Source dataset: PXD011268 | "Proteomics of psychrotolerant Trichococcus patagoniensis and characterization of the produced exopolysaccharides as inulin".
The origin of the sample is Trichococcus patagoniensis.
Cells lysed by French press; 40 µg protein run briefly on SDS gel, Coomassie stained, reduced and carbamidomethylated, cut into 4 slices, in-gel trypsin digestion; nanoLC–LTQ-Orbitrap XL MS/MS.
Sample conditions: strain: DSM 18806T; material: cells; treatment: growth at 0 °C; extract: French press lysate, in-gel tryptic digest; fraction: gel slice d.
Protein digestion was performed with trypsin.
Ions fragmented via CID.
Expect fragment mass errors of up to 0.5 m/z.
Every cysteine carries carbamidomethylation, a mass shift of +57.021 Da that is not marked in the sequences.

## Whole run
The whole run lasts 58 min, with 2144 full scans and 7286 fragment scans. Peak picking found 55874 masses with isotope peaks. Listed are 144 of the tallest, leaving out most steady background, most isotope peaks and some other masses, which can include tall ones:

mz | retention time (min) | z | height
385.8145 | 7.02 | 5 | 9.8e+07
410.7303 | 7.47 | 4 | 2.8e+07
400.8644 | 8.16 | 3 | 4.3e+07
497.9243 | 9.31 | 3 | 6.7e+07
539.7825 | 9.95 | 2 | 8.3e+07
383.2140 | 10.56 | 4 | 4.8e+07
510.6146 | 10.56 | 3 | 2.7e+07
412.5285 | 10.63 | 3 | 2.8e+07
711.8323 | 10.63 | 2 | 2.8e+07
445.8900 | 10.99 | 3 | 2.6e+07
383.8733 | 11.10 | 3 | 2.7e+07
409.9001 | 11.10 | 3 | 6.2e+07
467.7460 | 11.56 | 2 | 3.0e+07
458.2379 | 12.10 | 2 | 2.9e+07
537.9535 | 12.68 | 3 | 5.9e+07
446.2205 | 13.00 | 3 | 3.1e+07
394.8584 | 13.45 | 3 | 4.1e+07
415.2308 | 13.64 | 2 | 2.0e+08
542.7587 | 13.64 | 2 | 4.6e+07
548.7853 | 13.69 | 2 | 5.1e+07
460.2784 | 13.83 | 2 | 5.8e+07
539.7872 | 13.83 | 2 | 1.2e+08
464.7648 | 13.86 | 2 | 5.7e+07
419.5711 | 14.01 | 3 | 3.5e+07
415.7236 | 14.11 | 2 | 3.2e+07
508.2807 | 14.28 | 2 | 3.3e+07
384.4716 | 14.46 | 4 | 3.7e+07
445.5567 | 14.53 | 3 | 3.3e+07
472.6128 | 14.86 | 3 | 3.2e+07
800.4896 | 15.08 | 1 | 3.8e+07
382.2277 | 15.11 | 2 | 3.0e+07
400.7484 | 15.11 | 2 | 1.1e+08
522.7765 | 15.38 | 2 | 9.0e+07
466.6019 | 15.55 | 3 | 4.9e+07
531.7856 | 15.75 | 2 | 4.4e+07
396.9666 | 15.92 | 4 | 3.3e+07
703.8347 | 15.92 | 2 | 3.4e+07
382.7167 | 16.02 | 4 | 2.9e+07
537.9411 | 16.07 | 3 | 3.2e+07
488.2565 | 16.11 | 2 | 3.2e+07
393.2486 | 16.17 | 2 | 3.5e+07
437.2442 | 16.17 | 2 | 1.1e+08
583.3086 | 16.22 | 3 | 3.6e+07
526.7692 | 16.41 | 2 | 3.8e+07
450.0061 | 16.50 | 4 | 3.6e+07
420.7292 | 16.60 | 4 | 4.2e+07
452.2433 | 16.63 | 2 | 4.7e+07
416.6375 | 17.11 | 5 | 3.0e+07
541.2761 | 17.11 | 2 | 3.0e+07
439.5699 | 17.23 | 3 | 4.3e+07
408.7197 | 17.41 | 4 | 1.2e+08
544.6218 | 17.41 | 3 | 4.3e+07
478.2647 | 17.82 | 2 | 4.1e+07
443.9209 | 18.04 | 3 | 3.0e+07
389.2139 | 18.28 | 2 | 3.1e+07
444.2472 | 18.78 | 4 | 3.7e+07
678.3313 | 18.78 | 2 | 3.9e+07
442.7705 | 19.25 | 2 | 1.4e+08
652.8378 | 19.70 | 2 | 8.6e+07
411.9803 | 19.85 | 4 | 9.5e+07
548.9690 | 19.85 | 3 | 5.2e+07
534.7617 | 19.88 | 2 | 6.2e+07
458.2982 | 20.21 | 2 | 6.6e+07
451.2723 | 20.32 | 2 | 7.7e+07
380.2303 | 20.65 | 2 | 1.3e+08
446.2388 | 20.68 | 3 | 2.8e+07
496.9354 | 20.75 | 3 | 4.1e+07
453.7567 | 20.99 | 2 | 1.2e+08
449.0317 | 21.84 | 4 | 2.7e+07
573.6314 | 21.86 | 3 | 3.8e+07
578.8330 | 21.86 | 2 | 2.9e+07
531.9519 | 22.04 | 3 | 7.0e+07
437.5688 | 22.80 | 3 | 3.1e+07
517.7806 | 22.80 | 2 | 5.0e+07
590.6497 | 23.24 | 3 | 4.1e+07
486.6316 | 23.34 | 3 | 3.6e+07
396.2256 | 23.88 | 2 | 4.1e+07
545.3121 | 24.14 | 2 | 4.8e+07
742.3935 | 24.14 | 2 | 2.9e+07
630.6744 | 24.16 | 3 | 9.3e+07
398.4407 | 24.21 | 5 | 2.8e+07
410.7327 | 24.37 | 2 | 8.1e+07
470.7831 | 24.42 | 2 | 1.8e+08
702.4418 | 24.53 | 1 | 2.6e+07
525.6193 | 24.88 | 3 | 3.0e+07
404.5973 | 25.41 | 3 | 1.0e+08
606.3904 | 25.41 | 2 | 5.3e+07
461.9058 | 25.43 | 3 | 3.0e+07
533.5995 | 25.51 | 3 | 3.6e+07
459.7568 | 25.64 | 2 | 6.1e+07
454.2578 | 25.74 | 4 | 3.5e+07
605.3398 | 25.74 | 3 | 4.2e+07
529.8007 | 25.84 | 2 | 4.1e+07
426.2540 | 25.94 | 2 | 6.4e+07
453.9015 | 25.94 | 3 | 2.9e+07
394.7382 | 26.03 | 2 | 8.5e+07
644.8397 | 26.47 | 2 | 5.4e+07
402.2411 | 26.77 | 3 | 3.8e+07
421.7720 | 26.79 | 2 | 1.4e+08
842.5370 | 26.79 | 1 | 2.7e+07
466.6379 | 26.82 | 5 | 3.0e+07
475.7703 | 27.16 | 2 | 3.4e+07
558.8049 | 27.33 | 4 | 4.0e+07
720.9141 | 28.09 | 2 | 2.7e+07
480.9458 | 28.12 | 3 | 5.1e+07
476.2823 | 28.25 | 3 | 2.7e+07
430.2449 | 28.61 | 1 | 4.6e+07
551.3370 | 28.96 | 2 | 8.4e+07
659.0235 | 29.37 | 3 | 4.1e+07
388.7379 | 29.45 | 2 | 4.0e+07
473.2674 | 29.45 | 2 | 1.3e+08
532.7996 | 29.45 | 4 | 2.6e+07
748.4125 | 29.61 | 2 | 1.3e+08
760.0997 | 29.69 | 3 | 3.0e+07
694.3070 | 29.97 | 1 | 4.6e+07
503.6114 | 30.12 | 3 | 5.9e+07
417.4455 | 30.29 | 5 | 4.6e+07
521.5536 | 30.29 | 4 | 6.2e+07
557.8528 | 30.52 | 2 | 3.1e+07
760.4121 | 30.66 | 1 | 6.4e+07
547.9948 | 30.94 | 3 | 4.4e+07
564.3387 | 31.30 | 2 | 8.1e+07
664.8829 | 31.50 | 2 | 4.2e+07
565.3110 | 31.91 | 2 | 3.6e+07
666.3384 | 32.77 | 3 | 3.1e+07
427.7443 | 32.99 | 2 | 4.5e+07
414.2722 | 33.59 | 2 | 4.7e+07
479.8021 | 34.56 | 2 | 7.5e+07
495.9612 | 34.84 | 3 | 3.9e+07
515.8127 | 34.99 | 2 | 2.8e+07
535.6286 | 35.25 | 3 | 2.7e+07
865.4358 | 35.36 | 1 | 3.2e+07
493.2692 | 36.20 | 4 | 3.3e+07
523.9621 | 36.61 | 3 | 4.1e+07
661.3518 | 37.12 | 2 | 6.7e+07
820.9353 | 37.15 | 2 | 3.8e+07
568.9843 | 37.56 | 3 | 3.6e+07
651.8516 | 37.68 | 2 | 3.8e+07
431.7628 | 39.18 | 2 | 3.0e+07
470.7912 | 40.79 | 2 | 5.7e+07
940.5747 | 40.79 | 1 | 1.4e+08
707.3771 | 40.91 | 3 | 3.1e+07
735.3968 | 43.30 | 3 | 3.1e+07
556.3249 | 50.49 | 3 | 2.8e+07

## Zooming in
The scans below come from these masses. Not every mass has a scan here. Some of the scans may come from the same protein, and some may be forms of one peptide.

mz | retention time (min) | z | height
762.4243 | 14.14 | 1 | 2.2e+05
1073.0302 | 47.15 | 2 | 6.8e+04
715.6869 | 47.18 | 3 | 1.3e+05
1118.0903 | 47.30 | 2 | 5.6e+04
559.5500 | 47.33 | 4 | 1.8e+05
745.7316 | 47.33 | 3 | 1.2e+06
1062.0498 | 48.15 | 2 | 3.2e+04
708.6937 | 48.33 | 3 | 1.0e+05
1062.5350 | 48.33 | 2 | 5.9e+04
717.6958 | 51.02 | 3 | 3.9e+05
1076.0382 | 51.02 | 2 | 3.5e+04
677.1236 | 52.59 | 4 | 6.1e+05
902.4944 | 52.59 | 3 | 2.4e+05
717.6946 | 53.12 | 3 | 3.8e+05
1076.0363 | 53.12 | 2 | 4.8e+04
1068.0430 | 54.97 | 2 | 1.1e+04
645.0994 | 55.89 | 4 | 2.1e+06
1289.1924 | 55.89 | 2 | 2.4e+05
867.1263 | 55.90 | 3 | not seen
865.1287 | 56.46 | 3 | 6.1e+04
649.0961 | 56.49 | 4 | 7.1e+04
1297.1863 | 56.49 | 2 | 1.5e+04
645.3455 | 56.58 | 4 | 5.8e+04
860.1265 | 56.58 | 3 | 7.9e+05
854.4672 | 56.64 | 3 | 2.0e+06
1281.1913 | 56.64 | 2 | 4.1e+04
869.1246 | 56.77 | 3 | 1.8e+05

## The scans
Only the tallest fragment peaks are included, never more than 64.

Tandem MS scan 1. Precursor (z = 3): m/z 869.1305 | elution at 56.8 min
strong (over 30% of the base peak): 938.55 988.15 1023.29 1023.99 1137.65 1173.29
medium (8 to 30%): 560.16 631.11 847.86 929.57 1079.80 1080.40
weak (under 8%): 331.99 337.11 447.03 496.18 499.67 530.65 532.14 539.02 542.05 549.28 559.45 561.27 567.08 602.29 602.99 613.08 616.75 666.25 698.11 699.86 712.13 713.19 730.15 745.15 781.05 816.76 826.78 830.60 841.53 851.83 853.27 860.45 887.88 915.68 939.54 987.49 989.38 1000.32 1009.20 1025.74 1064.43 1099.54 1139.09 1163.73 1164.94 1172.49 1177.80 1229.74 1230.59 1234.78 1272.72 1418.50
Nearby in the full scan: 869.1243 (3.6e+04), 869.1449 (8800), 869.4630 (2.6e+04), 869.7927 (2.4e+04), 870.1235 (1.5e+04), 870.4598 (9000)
Explained peaks: 331.99: b3 | 447.03: b4 | 532.14: a5 | 542.05: b5-H2O | 560.16: b5 | 561.27: b5 13C | 613.08: b6-H2O | 631.11: b6 | 712.13: b7-H2O | 730.15: b7 | 781.05: y16 2+ | 929.57: y19-H2O 2+ or y9 | 938.55: y19 2+ | 988.15: y20 2+ | 1023.99: y21 2+ | 1080.40: y22 2+ | 1099.54: y11 | 1137.65: y23 2+ | 1173.29: y24 2+
Proposed sequence: M(+15.99)LADLAVT(+27.99)DAAAFTAVAEQAKAALAK
Conf.: 0.60
Not ruled out: M(+15.99)LADLAVTDAAAFT(+27.99)AVAEQAKAALAK (0.20); none of these (0.20)
Source protein: Large ribosomal subunit protein bL20 (rplT, A0A2T5IQY7), if the peptide is right

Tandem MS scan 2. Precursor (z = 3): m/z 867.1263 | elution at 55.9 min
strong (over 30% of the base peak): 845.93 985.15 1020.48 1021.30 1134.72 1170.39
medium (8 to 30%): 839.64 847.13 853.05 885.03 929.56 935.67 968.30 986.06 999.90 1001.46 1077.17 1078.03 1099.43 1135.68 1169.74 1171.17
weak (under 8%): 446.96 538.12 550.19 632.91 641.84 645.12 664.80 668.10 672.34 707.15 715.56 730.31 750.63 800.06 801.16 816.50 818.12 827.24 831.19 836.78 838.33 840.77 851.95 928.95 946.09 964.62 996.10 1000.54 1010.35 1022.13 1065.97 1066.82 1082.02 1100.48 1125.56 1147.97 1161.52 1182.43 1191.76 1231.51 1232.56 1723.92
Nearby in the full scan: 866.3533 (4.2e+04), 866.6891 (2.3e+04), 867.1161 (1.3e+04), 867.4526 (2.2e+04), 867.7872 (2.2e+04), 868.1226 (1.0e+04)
Explained peaks: 446.96: b4 | 550.19: y11 2+ | 664.80: b13 2+ | 672.34: y7 | 730.31: b7 | 816.50: y17 2+ | 831.19: b8 | 885.03: y18 2+ | 929.56: y9 | 935.67: y19 2+ | 964.62: b19 2+ | 968.30: b9 | 985.15: y20 2+ | 999.90: b20 2+ | 1000.54: y10 | 1020.48: y21 2+ | 1077.17: y22 2+ | 1099.43: y11 or b22 2+ | 1134.72: y23 2+ | 1169.74: y24 2+ | 1191.76: b24 2+
Proposed sequence: M(+15.99)LADLAVTDAAAFTAVAEQAKAALAK with a sodium ion in place of a proton (+21.982 Da) (unlocalised)
Conf.: 0.90
Source protein: Large ribosomal subunit protein bL20 (rplT, A0A2T5IQY7)

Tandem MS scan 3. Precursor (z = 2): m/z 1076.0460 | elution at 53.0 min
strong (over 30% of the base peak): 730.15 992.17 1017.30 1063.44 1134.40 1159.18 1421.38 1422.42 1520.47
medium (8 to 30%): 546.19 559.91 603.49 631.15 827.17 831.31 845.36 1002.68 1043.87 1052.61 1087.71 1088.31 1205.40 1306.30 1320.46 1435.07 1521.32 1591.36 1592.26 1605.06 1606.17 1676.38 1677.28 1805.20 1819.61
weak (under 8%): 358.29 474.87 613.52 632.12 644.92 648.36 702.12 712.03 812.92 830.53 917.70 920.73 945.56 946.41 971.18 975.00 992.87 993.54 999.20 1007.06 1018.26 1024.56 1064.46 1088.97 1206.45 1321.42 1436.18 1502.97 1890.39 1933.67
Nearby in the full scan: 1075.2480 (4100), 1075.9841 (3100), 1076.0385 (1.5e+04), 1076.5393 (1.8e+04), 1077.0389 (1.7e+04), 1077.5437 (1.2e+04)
Explained peaks: 474.87: y4 | 546.19: y5 | 559.91: b5 | 603.49: y12 2+ | 631.15: b6 | 632.12: b6 13C | 644.92: y6 | 702.12: a7 | 712.03: b7-H2O | 730.15: b7 | 827.17: y8-H2O | 831.31: b8 | 845.36: y8 | 992.17: y9 | 999.20: b10-H2O | 1002.68: y20 2+ | 1017.30: b10 | 1018.26: b10 13C | 1063.44: y10 | 1064.46: y10 13C | 1088.31: b11 | 1134.40: y11 | 1159.18: b12 | 1205.40: y12 | 1206.45: y12 13C | 1306.30: b13 | 1320.46: y13 | 1321.42: y13 13C | 1421.38: y14 | 1422.42: y14 13C | 1520.47: y15 | 1521.32: y15 13C | 1591.36: y16 | 1592.26: y16 13C | 1676.38: b17 | 1677.28: b17 13C | 1819.61: y18 | 1933.67: b19
Proposed sequence: M(+15.99)LADLAVTDAAAFT(+27.99)AVAEQAK
Conf.: 0.85
Not ruled out: none of these (0.15)
Source protein: Large ribosomal subunit protein bL20 (rplT, A0A2T5IQY7)

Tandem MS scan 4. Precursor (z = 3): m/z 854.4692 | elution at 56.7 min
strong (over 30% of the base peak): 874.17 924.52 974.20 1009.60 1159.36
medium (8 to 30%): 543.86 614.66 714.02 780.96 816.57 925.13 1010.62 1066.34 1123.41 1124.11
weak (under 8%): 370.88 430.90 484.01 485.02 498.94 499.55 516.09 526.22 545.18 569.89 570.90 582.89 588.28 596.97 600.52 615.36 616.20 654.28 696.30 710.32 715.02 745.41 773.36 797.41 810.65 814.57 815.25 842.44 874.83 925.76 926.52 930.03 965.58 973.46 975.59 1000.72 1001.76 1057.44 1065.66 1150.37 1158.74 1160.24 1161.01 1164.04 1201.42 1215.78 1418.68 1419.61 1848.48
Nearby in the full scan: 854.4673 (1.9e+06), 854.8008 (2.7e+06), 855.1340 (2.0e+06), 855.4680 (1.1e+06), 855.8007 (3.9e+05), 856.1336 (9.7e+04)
Explained peaks: 430.90: b4 | 543.86: b5 | 596.97: b6-H2O | 615.36: b6 | 616.20: b6 13C | 714.02: b7 | 715.02: b7 13C | 745.41: y15 2+ | 780.96: y16 2+ | 810.65: y25 3+ | 815.25: b8 | 816.57: y17 2+ or b17 2+ | 874.17: y18 2+ | 924.52: y19 2+ | 974.20: y20 2+ | 1009.60: y21 2+ | 1066.34: y22 2+ | 1123.41: y23 2+ | 1159.36: y24 2+ | 1215.78: y25 2+ | 1418.68: y14
Proposed sequence: MLADLAVTDAAAFTAVAEQAKAALAK
Conf.: 0.99
Source protein: Large ribosomal subunit protein bL20 (rplT, A0A2T5IQY7)

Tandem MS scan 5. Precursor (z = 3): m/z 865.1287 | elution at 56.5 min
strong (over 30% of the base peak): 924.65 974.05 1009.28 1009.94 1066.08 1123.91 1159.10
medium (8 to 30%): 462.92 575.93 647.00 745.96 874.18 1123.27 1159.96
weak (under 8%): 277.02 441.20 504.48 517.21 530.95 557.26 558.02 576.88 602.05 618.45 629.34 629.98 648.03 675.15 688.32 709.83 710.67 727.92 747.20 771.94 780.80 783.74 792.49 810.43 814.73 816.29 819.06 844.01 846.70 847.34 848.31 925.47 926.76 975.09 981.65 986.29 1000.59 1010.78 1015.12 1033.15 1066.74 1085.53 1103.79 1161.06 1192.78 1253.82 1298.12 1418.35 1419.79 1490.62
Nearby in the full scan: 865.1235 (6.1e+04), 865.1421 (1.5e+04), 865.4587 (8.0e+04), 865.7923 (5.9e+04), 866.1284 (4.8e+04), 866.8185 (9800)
Explained peaks: 277.02: b2 | 462.92: b4 | 575.93: b5 | 576.88: b5 13C | 647.00: b6 | 648.03: b6 13C | 709.83: y14 2+ | 745.96: b7 | 780.80: y16 2+ | 816.29: y17 2+ | 847.34: b8 | 874.18: y18 2+ | 924.65: y19 2+ | 974.05: y20 2+ | 1009.28: y21 2+ | 1015.12: b10-H2O | 1033.15: b10 | 1066.08: y22 2+ | 1123.91: y23 2+ | 1159.10: y24 2+
Proposed sequence: M(+31.99)LADLAVTDAAAFTAVAEQAKAALAK
Conf.: 0.40
Not ruled out: none of these (0.60)
Source protein: Large ribosomal subunit protein bL20 (rplT, A0A2T5IQY7), if the peptide is right

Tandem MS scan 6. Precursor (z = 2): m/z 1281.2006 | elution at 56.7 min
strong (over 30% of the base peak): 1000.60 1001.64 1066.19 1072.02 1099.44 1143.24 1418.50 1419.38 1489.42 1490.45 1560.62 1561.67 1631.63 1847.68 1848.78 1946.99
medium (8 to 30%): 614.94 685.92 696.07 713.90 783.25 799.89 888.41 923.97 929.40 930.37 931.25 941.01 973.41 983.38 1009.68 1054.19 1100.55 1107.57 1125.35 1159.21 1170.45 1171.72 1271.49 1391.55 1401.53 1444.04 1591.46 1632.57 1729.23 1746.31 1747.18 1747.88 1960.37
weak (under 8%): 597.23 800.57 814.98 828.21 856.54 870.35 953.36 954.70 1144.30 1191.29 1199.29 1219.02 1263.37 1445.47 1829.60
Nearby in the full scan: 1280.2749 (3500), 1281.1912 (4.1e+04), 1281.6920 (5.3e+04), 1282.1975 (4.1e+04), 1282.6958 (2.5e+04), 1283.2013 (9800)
Same neutral mass as scan 4, at another charge and at about the same time. Shared peaks include that scan's b6, b8, y14, y21 2+, y22 2+ and y24 2+.
Explained peaks: 597.23: b6-H2O | 614.94: b6 | 696.07: b7-H2O | 783.25: y8-NH3 | 814.98: b8 | 929.40: y9 | 930.37: b9 | 931.25: b9 13C | 973.41: a10 | 983.38: b10-H2O or y10-NH3 | 1000.60: y10 | 1009.68: y21 2+ | 1054.19: b11-H2O | 1066.19: y22 2+ | 1099.44: y11 | 1100.55: y11 13C | 1125.35: b12-H2O | 1143.24: b12 | 1144.30: b12 13C | 1159.21: y24 2+ | 1170.45: y12 | 1271.49: y13 | 1391.55: b14 | 1401.53: y14-NH3 | 1418.50: y14 | 1419.38: y14 13C | 1445.47: b15-NH3 | 1489.42: y15 | 1490.45: y15 13C | 1560.62: y16 | 1631.63: y17 | 1829.60: y19-H2O | 1847.68: y19 | 1848.78: y19 13C | 1946.99: y20
Proposed sequence: MLADLAVTDAAAFTAVAEQAKAALAK
Conf.: 0.99
Source protein: Large ribosomal subunit protein bL20 (rplT, A0A2T5IQY7)

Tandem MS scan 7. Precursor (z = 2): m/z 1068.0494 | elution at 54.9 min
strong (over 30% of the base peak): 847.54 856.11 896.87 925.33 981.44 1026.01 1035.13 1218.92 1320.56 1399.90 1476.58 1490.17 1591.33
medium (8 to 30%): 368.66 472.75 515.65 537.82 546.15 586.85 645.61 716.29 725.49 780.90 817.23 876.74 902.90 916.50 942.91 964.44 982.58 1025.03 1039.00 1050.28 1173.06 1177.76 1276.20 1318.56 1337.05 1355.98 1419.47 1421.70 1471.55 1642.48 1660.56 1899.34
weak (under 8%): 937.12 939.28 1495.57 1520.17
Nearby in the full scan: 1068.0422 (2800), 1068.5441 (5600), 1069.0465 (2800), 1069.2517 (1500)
Compared with scan 3, the neutral mass is about 15.99 Da lighter. Recurring here: scan 3's y5, y14 and y16. Shifted by that mass: scan 3's b17 to 1660.56.
Explained peaks: 546.15: y5 | 716.29: y7 | 817.23: y8 | 937.12: y19-H2O 2+ | 964.44: y9 | 1035.13: y10 | 1177.76: y12 | 1318.56: b13 | 1419.47: b14 | 1421.70: y14 | 1591.33: y16 | 1660.56: b17
Proposed sequence: MLADLAVT(+27.99)DAAAFTAVAEQAK
Conf.: 0.70
Not ruled out: none of these (0.30)
Source protein: Large ribosomal subunit protein bL20 (rplT, A0A2T5IQY7), if the peptide is right

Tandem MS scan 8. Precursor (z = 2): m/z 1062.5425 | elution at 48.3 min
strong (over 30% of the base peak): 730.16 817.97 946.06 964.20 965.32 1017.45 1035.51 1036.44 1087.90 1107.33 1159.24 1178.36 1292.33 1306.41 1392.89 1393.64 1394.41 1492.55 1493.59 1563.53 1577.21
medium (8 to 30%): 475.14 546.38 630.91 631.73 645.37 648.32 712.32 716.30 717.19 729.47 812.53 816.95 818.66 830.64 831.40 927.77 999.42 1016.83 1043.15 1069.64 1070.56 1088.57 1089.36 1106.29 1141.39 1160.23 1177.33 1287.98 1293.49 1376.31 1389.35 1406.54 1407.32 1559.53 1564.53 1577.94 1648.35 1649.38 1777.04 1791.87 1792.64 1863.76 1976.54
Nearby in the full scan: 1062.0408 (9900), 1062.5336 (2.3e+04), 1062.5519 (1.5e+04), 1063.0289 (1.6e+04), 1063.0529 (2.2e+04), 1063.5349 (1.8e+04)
Explained peaks: 475.14: y4 | 630.91: b6 | 712.32: b7-H2O | 716.30: y7 | 730.16: b7 | 816.95: y8 | 946.06: b9 | 964.20: y9 | 1017.45: b10 | 1035.51: y10 | 1036.44: y10 13C | 1106.29: y11 | 1141.39: b12-H2O | 1159.24: b12 | 1160.23: b12 13C | 1177.33: y12 | 1292.33: y13 | 1293.49: y13 13C | 1306.41: b13 | 1389.35: b14-H2O | 1393.64: y14 | 1407.32: b14 | 1492.55: y15 | 1493.59: y15 13C | 1559.53: b16-H2O | 1563.53: y16 | 1564.53: y16 13C | 1648.35: b17 | 1649.38: b17 13C | 1791.87: y18 | 1976.54: b20
Proposed sequence: M(+15.99)LADLAVTDAAAFTAVAEQAK selected as M+1
Conf.: 0.90
Source protein: Large ribosomal subunit protein bL20 (rplT, A0A2T5IQY7)

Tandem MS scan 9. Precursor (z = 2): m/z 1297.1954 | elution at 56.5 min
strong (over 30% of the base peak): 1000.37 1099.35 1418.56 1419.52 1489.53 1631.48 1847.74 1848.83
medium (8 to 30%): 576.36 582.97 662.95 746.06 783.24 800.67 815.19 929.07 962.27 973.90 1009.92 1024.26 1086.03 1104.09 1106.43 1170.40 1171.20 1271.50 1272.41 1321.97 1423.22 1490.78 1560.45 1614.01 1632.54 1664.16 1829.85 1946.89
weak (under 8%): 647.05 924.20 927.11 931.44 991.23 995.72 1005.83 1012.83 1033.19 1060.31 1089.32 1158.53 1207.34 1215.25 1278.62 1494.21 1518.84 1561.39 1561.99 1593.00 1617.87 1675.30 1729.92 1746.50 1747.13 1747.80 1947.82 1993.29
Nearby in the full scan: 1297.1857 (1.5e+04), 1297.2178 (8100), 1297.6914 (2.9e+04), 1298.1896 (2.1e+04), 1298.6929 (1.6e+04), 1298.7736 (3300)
Against scan 6, the neutral mass is about 31.99 Da heavier. The peaks in common include that scan's y12, y13, y14, y15, y16, y17, y19 and y20. Shifted by that mass: that scan's b6 to 647.05, b9 to 962.27, b14 to 1423.22.
Explained peaks: 647.05: b6 | 746.06: b7 | 783.24: y8-NH3 | 924.20: y19 2+ | 929.07: y9 | 962.27: b9 | 973.90: y20 2+ | 1000.37: y10 | 1033.19: b10 | 1099.35: y11 | 1104.09: b11 | 1170.40: y12 | 1271.50: y13 | 1272.41: y13 13C | 1418.56: y14 | 1419.52: y14 13C | 1423.22: b14 | 1489.53: y15 | 1560.45: y16 | 1561.39: y16 13C | 1631.48: y17 | 1632.54: y17 13C | 1746.50: y18 | 1829.85: y19-H2O | 1847.74: y19 | 1848.83: y19 13C | 1946.89: y20 | 1947.82: y20 13C
Proposed sequence: M(+31.99)LADLAVTDAAAFTAVAEQAKAALAK
Conf.: 0.85
Not ruled out: none of these (0.15)
Source protein: Large ribosomal subunit protein bL20 (rplT, A0A2T5IQY7)

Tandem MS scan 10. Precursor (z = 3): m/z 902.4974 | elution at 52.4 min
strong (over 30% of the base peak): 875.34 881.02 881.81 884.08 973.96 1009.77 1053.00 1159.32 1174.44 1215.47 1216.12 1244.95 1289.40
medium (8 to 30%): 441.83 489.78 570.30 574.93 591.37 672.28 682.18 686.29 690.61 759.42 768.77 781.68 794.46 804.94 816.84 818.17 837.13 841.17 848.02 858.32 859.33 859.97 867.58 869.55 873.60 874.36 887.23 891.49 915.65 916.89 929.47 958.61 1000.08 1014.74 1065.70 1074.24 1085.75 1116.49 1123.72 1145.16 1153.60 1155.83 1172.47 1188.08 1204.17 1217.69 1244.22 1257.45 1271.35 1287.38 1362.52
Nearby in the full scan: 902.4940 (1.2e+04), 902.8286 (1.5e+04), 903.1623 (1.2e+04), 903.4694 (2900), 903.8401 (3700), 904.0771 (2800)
Relative to scan 2, the neutral mass is about 106.11 Da heavier. Recurring here: scan 2's y7 and y9. Shifted by that mass, divided by the ion's charge: that scan's b9 to 1074.24 (b10 here), b20 2+ to 1053.00 (b21 2+ here), b24 2+ to 1244.95 (b25 2+ here).
Explained peaks: 574.93: b5 | 672.28: y7 | 759.42: b15-H2O 2+ or b7 | 768.77: b23 3+ or b15 2+ | 841.17: b8-NH3 | 858.32: b8 | 859.33: b8 13C | 929.47: y9 | 973.96: y20 2+ | 1009.77: y21 2+ | 1053.00: b21 2+ | 1074.24: b10 | 1123.72: y23 2+ | 1159.32: y24 2+ | 1188.08: b24 2+ | 1216.12: y25 2+ | 1244.95: b25 2+ | 1287.38: b13 | 1289.40: y26 2+
Proposed sequence: KM(+15.99)LADLAVTDAAAFTAVAEQAKAALAK
Conf.: 0.99
Source protein: Large ribosomal subunit protein bL20 (rplT, A0A2T5IQY7)

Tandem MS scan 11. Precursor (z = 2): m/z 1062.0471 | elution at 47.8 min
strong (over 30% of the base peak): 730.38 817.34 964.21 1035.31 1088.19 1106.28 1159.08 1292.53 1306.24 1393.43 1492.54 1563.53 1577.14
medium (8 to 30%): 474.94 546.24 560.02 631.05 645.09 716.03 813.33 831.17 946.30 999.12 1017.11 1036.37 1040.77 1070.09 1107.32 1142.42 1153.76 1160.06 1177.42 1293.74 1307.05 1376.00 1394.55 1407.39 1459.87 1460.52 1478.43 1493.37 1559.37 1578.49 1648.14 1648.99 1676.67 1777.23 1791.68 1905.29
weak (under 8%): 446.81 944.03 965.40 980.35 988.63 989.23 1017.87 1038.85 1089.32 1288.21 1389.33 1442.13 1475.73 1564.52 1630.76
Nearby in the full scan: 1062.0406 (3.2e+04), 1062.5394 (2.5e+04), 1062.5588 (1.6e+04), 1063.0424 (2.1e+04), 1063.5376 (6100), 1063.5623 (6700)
Against scan 3, the neutral mass is about 28.00 Da lighter. Recurring here: that scan's b8, b10, b11, b12, b13, y4, y5 and y6. Moved by the same mass: scan 3's y8 to 817.34, y9 to 964.21, y10 to 1035.31, y11 to 1106.28, y12 to 1177.42.
Explained peaks: 446.81: b4 | 474.94: y4 | 546.24: y5 | 560.02: b5 | 631.05: b6 | 645.09: y6 | 716.03: y7 | 730.38: b7 | 813.33: b8-H2O | 817.34: y8 | 831.17: b8 | 946.30: b9 | 964.21: y9 | 965.40: y9 13C | 988.63: y20 2+ | 989.23: a10 | 999.12: b10-H2O | 1017.11: b10 | 1035.31: y10 | 1036.37: y10 13C | 1088.19: b11 | 1106.28: y11 | 1107.32: y11 13C | 1159.08: b12 | 1160.06: b12 13C | 1177.42: y12 | 1288.21: b13-H2O | 1292.53: y13 | 1306.24: b13 | 1307.05: b13 13C | 1389.33: b14-H2O | 1393.43: y14 | 1394.55: y14 13C | 1407.39: b14 | 1460.52: b15-H2O | 1478.43: b15 | 1492.54: y15 | 1493.37: y15 13C | 1563.53: y16 | 1564.52: y16 13C | 1630.76: b17-H2O | 1676.67: y17 | 1791.68: y18
Proposed sequence: M(+15.99)LADLAVTDAAAFTAVAEQAK
Conf.: 0.99
Source protein: Large ribosomal subunit protein bL20 (rplT, A0A2T5IQY7)

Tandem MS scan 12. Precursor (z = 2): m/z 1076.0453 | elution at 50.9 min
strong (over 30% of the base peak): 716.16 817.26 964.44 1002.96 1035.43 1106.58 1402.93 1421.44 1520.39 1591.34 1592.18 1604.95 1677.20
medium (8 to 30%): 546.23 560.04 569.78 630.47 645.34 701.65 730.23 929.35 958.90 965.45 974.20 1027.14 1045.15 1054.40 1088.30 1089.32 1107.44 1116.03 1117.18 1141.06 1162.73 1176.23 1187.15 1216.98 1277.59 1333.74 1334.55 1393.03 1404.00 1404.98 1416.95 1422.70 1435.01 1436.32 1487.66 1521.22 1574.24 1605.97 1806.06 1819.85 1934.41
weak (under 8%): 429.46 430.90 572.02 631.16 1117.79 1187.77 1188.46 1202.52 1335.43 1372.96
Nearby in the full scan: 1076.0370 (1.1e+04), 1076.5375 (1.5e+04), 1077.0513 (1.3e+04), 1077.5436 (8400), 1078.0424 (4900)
Same precursor as scan 3, but 2 min earlier. A modification may sit on another residue here, which would move the fragments between the two sites. The peaks in common include that scan's b7, y5, y6, y14, y15, y16, y18 and y20 2+.
Explained peaks: 546.23: y5 | 560.04: b5 | 631.16: b6 | 645.34: y6 | 716.16: y7 | 730.23: b7 | 817.26: y8 | 964.44: y9 | 965.45: y9 13C | 974.20: b9 | 1002.96: y20 2+ | 1035.43: y10 | 1045.15: b10 | 1106.58: y11 | 1107.44: y11 13C | 1334.55: b13 | 1335.43: b13 13C | 1421.44: y14 | 1520.39: y15 | 1521.22: y15 13C | 1591.34: y16 | 1819.85: y18
Proposed sequence: M(+15.99)LADLAVT(+27.99)DAAAFTAVAEQAK
Conf.: 0.85
Not ruled out: none of these (0.15)
Source protein: Large ribosomal subunit protein bL20 (rplT, A0A2T5IQY7)

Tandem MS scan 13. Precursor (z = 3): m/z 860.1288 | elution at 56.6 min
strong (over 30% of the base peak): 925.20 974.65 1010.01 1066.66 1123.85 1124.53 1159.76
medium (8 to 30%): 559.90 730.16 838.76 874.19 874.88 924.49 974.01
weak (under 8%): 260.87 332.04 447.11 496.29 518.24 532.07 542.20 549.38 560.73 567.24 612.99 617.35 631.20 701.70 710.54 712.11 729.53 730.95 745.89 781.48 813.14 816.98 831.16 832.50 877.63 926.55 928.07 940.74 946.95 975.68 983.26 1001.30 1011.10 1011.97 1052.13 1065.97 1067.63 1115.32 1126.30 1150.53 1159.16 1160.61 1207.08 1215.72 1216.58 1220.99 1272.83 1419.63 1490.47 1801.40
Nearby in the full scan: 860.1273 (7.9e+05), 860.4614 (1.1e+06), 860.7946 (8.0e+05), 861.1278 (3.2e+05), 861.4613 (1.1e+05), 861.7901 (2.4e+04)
Compared with scan 4, the neutral mass is about 16.98 Da heavier. The peaks in common include scan 4's y15 2+, y20 2+, y21 2+, y22 2+, y23 2+ and y24 2+.
Explained peaks: 260.87: b2 | 332.04: b3 | 447.11: b4 | 532.07: a5 | 542.20: b5-H2O | 559.90: b5 | 560.73: b5 13C | 612.99: b6-H2O | 631.20: b6 | 712.11: b7-H2O | 730.16: b7 | 745.89: y15 2+ | 781.48: y16 2+ | 813.14: b8-H2O | 816.98: y17 2+ | 831.16: b8 | 874.88: y18 2+ | 925.20: y19 2+ | 974.65: y20 2+ | 1001.30: y10 | 1010.01: y21 2+ | 1066.66: y22 2+ | 1123.85: y23 2+ | 1124.53: b23 2+ | 1150.53: y24-H2O 2+ | 1159.76: y24 2+ | 1207.08: y25-H2O 2+ | 1419.63: y14 | 1490.47: y15
Proposed sequence: M(+15.99)LADLAVTDAAAFTAVAEQ(+0.98)AKAALAK
Conf.: 0.90
Source protein: Large ribosomal subunit protein bL20 (rplT, A0A2T5IQY7)

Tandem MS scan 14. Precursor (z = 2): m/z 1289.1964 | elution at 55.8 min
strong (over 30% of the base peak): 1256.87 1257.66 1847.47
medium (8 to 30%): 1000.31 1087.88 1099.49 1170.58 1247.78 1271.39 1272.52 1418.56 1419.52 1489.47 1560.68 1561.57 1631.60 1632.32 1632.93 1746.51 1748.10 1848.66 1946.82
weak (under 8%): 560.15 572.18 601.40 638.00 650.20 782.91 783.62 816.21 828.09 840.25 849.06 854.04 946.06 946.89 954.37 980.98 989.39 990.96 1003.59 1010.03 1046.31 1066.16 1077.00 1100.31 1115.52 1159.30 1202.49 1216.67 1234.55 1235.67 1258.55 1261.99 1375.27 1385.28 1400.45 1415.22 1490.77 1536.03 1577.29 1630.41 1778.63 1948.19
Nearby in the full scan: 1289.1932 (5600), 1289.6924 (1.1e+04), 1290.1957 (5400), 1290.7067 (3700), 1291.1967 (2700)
Compared with scan 6, this peptide measures about 15.99 Da heavier. Recurring here: scan 6's y11, y12, y13, y14, y15, y16, y17 and y20. Moved by the same mass: that scan's b9 to 946.06, b12 to 1159.30.
Explained peaks: 560.15: b5 | 601.40: y6 | 816.21: y17 2+ | 946.06: b9 | 946.89: b9 13C | 989.39: a10 | 1000.31: y10 | 1099.49: y11 | 1100.31: y11 13C | 1159.30: b12 | 1170.58: y12 | 1271.39: y13 | 1272.52: y13 13C | 1400.45: y14-H2O | 1418.56: y14 | 1419.52: y14 13C | 1489.47: y15 | 1560.68: y16 | 1561.57: y16 13C | 1631.60: y17 | 1746.51: y18 | 1946.82: y20
Proposed sequence: M(+15.99)LADLAVTDAAAFTAVAEQAKAALAK
Conf.: 0.99
Source protein: Large ribosomal subunit protein bL20 (rplT, A0A2T5IQY7)

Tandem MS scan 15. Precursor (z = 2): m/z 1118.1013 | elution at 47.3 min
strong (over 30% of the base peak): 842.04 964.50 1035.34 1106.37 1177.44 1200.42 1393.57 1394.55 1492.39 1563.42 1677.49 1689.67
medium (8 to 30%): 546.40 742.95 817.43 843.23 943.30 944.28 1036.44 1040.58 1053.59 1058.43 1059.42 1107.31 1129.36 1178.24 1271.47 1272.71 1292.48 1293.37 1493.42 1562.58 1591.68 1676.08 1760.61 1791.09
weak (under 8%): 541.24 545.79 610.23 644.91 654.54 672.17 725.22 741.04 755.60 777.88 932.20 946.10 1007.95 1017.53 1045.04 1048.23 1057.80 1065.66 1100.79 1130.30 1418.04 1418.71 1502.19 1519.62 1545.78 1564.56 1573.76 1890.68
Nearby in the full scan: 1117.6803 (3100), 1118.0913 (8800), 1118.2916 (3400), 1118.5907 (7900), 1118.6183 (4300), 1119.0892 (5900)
Relative to scan 11, the neutral mass is about 112.11 Da heavier. The peaks in common include that scan's y9, y10, y11, y12, y13, y14, y15 and y16. Shifted by that mass: that scan's b5 to 672.17 (b6 here), b8 to 943.30 (b9 here), b9 to 1058.43 (b10 here), b10 to 1129.36 (b11 here), b11 to 1200.42 (b12 here).
Explained peaks: 672.17: b6 | 725.22: b7-H2O | 817.43: y8 | 943.30: b9 | 964.50: y9 | 1035.34: y10 | 1036.44: y10 13C | 1058.43: b10 | 1059.42: b10 13C | 1106.37: y11 | 1107.31: y11 13C | 1129.36: b11 | 1130.30: b11 13C | 1177.44: y12 | 1178.24: y12 13C | 1200.42: b12 | 1271.47: b13 | 1292.48: y13 | 1293.37: y13 13C | 1393.57: y14 | 1394.55: y14 13C | 1418.71: b14 | 1492.39: y15 | 1493.42: y15 13C | 1519.62: b15 | 1563.42: y16 | 1564.56: y16 13C | 1689.67: b17 | 1760.61: b18
Proposed sequence: KMLADLAVTDAAAFTAVAEQAK
Conf.: 0.99
Source protein: Large ribosomal subunit protein bL20 (rplT, A0A2T5IQY7)

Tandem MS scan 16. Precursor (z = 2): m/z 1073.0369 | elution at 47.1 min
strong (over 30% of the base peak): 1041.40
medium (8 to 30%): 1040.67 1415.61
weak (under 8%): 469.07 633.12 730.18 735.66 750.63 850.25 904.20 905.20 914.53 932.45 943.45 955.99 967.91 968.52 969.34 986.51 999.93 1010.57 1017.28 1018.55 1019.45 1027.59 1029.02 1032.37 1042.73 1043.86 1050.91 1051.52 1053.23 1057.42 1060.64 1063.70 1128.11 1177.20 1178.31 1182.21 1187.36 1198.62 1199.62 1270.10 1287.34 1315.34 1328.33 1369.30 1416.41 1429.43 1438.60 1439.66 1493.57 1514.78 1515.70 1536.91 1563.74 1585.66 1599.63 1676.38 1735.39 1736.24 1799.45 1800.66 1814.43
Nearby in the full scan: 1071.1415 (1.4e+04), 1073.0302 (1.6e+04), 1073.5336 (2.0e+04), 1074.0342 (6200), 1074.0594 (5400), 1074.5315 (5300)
Explained peaks: -
Proposed sequence: no peptide assigned

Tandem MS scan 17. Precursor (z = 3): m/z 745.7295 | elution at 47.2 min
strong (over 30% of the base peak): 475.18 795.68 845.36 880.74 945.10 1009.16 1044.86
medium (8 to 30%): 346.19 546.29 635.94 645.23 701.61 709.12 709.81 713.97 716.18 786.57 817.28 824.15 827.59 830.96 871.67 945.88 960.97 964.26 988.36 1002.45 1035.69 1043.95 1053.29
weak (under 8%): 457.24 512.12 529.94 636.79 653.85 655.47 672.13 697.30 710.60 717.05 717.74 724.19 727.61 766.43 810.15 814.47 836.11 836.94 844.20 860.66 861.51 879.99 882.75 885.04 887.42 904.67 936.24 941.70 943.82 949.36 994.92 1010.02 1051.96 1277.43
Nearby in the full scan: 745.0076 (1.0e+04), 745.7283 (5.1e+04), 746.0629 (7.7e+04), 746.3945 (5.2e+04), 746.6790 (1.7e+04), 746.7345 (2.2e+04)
The same neutral mass as scan 15, in a different charge state and at about the same time. The peaks in common include scan 15's b6, y8 and y9.
Explained peaks: 346.19: y3 | 475.18: y4 | 546.29: y5 | 645.23: y6 | 672.13: b6 | 697.30: y14 2+ | 709.81: b14 2+ | 716.18: y7 | 717.05: y7 13C | 795.68: b16 2+ | 817.28: y8 | 845.36: b17 2+ | 880.74: b18 2+ | 945.10: b19 2+ | 964.26: y9 | 988.36: y20 2+ | 1009.16: b20 2+ | 1044.86: b21 2+
Proposed sequence: KMLADLAVTDAAAFTAVAEQAK
Conf.: 0.99
Source protein: Large ribosomal subunit protein bL20 (rplT, A0A2T5IQY7)

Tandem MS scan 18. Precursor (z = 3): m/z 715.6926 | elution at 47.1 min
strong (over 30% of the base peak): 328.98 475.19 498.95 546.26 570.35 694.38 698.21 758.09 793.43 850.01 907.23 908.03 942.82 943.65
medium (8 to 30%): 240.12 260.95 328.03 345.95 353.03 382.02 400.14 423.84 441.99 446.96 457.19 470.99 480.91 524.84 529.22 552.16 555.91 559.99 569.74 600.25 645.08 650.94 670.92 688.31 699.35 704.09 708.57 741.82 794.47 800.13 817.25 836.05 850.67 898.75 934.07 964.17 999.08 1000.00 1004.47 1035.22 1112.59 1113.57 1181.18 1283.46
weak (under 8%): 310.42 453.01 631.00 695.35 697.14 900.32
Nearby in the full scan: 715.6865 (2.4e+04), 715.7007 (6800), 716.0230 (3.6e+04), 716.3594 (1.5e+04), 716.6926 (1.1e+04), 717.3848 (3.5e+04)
Relative to scan 11, this peptide measures about 21.98 Da heavier. Recurring here: that scan's b4, b5, b6, y4, y5, y6, y8 and y10. Moved by the same mass: that scan's b12 to 1181.18.
Explained peaks: 260.95: b2 | 328.03: y3-H2O | 328.98: y3-NH3 | 345.95: y3 | 446.96: b4 | 475.19: y4 | 546.26: y5 | 555.91: b11 2+ | 559.99: b5 | 631.00: b6 | 645.08: y6 | 708.57: y14 2+ | 741.82: b15-H2O 2+ | 758.09: y15 2+ | 793.43: y16 2+ | 800.13: b16 2+ or y8-NH3 | 817.25: y8 | 836.05: b17 2+ | 850.01: y17 2+ | 900.32: b18 2+ | 907.23: y18 2+ | 942.82: y19 2+ | 964.17: y9 or b19 2+ | 1035.22: y10 | 1181.18: b12
Proposed sequence: M(+15.99)LADLAVTDAAAFTAVAEQAK plus a sodium ion in place of a proton (+21.982 Da), site not determined
Conf.: 0.90
Source protein: Large ribosomal subunit protein bL20 (rplT, A0A2T5IQY7)

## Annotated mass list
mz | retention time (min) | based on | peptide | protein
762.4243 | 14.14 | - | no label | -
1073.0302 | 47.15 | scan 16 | no label | -
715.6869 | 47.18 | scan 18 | M(+15.99)LADLAVTDAAAFTAVAEQAK and a sodium ion in place of a proton (+21.982 Da), position not fixed by the fragments | rplT
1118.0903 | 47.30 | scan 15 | KMLADLAVTDAAAFTAVAEQAK | rplT
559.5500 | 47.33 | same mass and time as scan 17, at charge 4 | KMLADLAVTDAAAFTAVAEQAK | rplT
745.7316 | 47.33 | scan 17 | KMLADLAVTDAAAFTAVAEQAK | rplT
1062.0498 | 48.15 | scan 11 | M(+15.99)LADLAVTDAAAFTAVAEQAK | rplT
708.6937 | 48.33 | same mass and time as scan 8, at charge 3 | M(+15.99)LADLAVTDAAAFTAVAEQAK selected as M+1 | rplT
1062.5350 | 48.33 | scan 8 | M(+15.99)LADLAVTDAAAFTAVAEQAK selected as M+1 | rplT
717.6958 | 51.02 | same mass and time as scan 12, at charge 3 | M(+15.99)LADLAVT(+27.99)DAAAFTAVAEQAK | rplT
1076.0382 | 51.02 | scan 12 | M(+15.99)LADLAVT(+27.99)DAAAFTAVAEQAK | rplT
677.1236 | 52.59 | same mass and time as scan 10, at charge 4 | KM(+15.99)LADLAVTDAAAFTAVAEQAKAALAK | rplT
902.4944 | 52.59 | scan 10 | KM(+15.99)LADLAVTDAAAFTAVAEQAKAALAK | rplT
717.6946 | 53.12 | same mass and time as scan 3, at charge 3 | M(+15.99)LADLAVTDAAAFT(+27.99)AVAEQAK | rplT
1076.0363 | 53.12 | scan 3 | M(+15.99)LADLAVTDAAAFT(+27.99)AVAEQAK | rplT
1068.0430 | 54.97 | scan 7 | MLADLAVT(+27.99)DAAAFTAVAEQAK (uncertain) | rplT, if the peptide is right
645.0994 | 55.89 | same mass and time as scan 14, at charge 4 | M(+15.99)LADLAVTDAAAFTAVAEQAKAALAK | rplT
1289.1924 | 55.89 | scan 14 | M(+15.99)LADLAVTDAAAFTAVAEQAKAALAK | rplT
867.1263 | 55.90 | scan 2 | M(+15.99)LADLAVTDAAAFTAVAEQAKAALAK plus a sodium ion in place of a proton (+21.982 Da), site not determined | rplT
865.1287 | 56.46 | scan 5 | M(+31.99)LADLAVTDAAAFTAVAEQAKAALAK (only a guess) | rplT, if the peptide is right
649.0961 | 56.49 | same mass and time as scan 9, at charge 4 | M(+31.99)LADLAVTDAAAFTAVAEQAKAALAK | rplT
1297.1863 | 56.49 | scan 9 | M(+31.99)LADLAVTDAAAFTAVAEQAKAALAK | rplT
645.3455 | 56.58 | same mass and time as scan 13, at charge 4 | M(+15.99)LADLAVTDAAAFTAVAEQ(+0.98)AKAALAK | rplT
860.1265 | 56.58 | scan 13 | M(+15.99)LADLAVTDAAAFTAVAEQ(+0.98)AKAALAK | rplT
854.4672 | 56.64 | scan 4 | MLADLAVTDAAAFTAVAEQAKAALAK | rplT
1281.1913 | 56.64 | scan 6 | MLADLAVTDAAAFTAVAEQAKAALAK | rplT
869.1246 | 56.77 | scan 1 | M(+15.99)LADLAVT(+27.99)DAAAFTAVAEQAKAALAK (uncertain) | rplT, if the peptide is right

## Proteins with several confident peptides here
- Scans 2, 3, 4, 6, 8, 9, 10, 11, 12, 13, 14, 15, 17 and 18: 4 peptides of Large ribosomal subunit protein bL20 (rplT, A0A2T5IQY7). These scans cover residues 93-119 of its 119 residues. Scans 1, 5 and 7 may belong here too.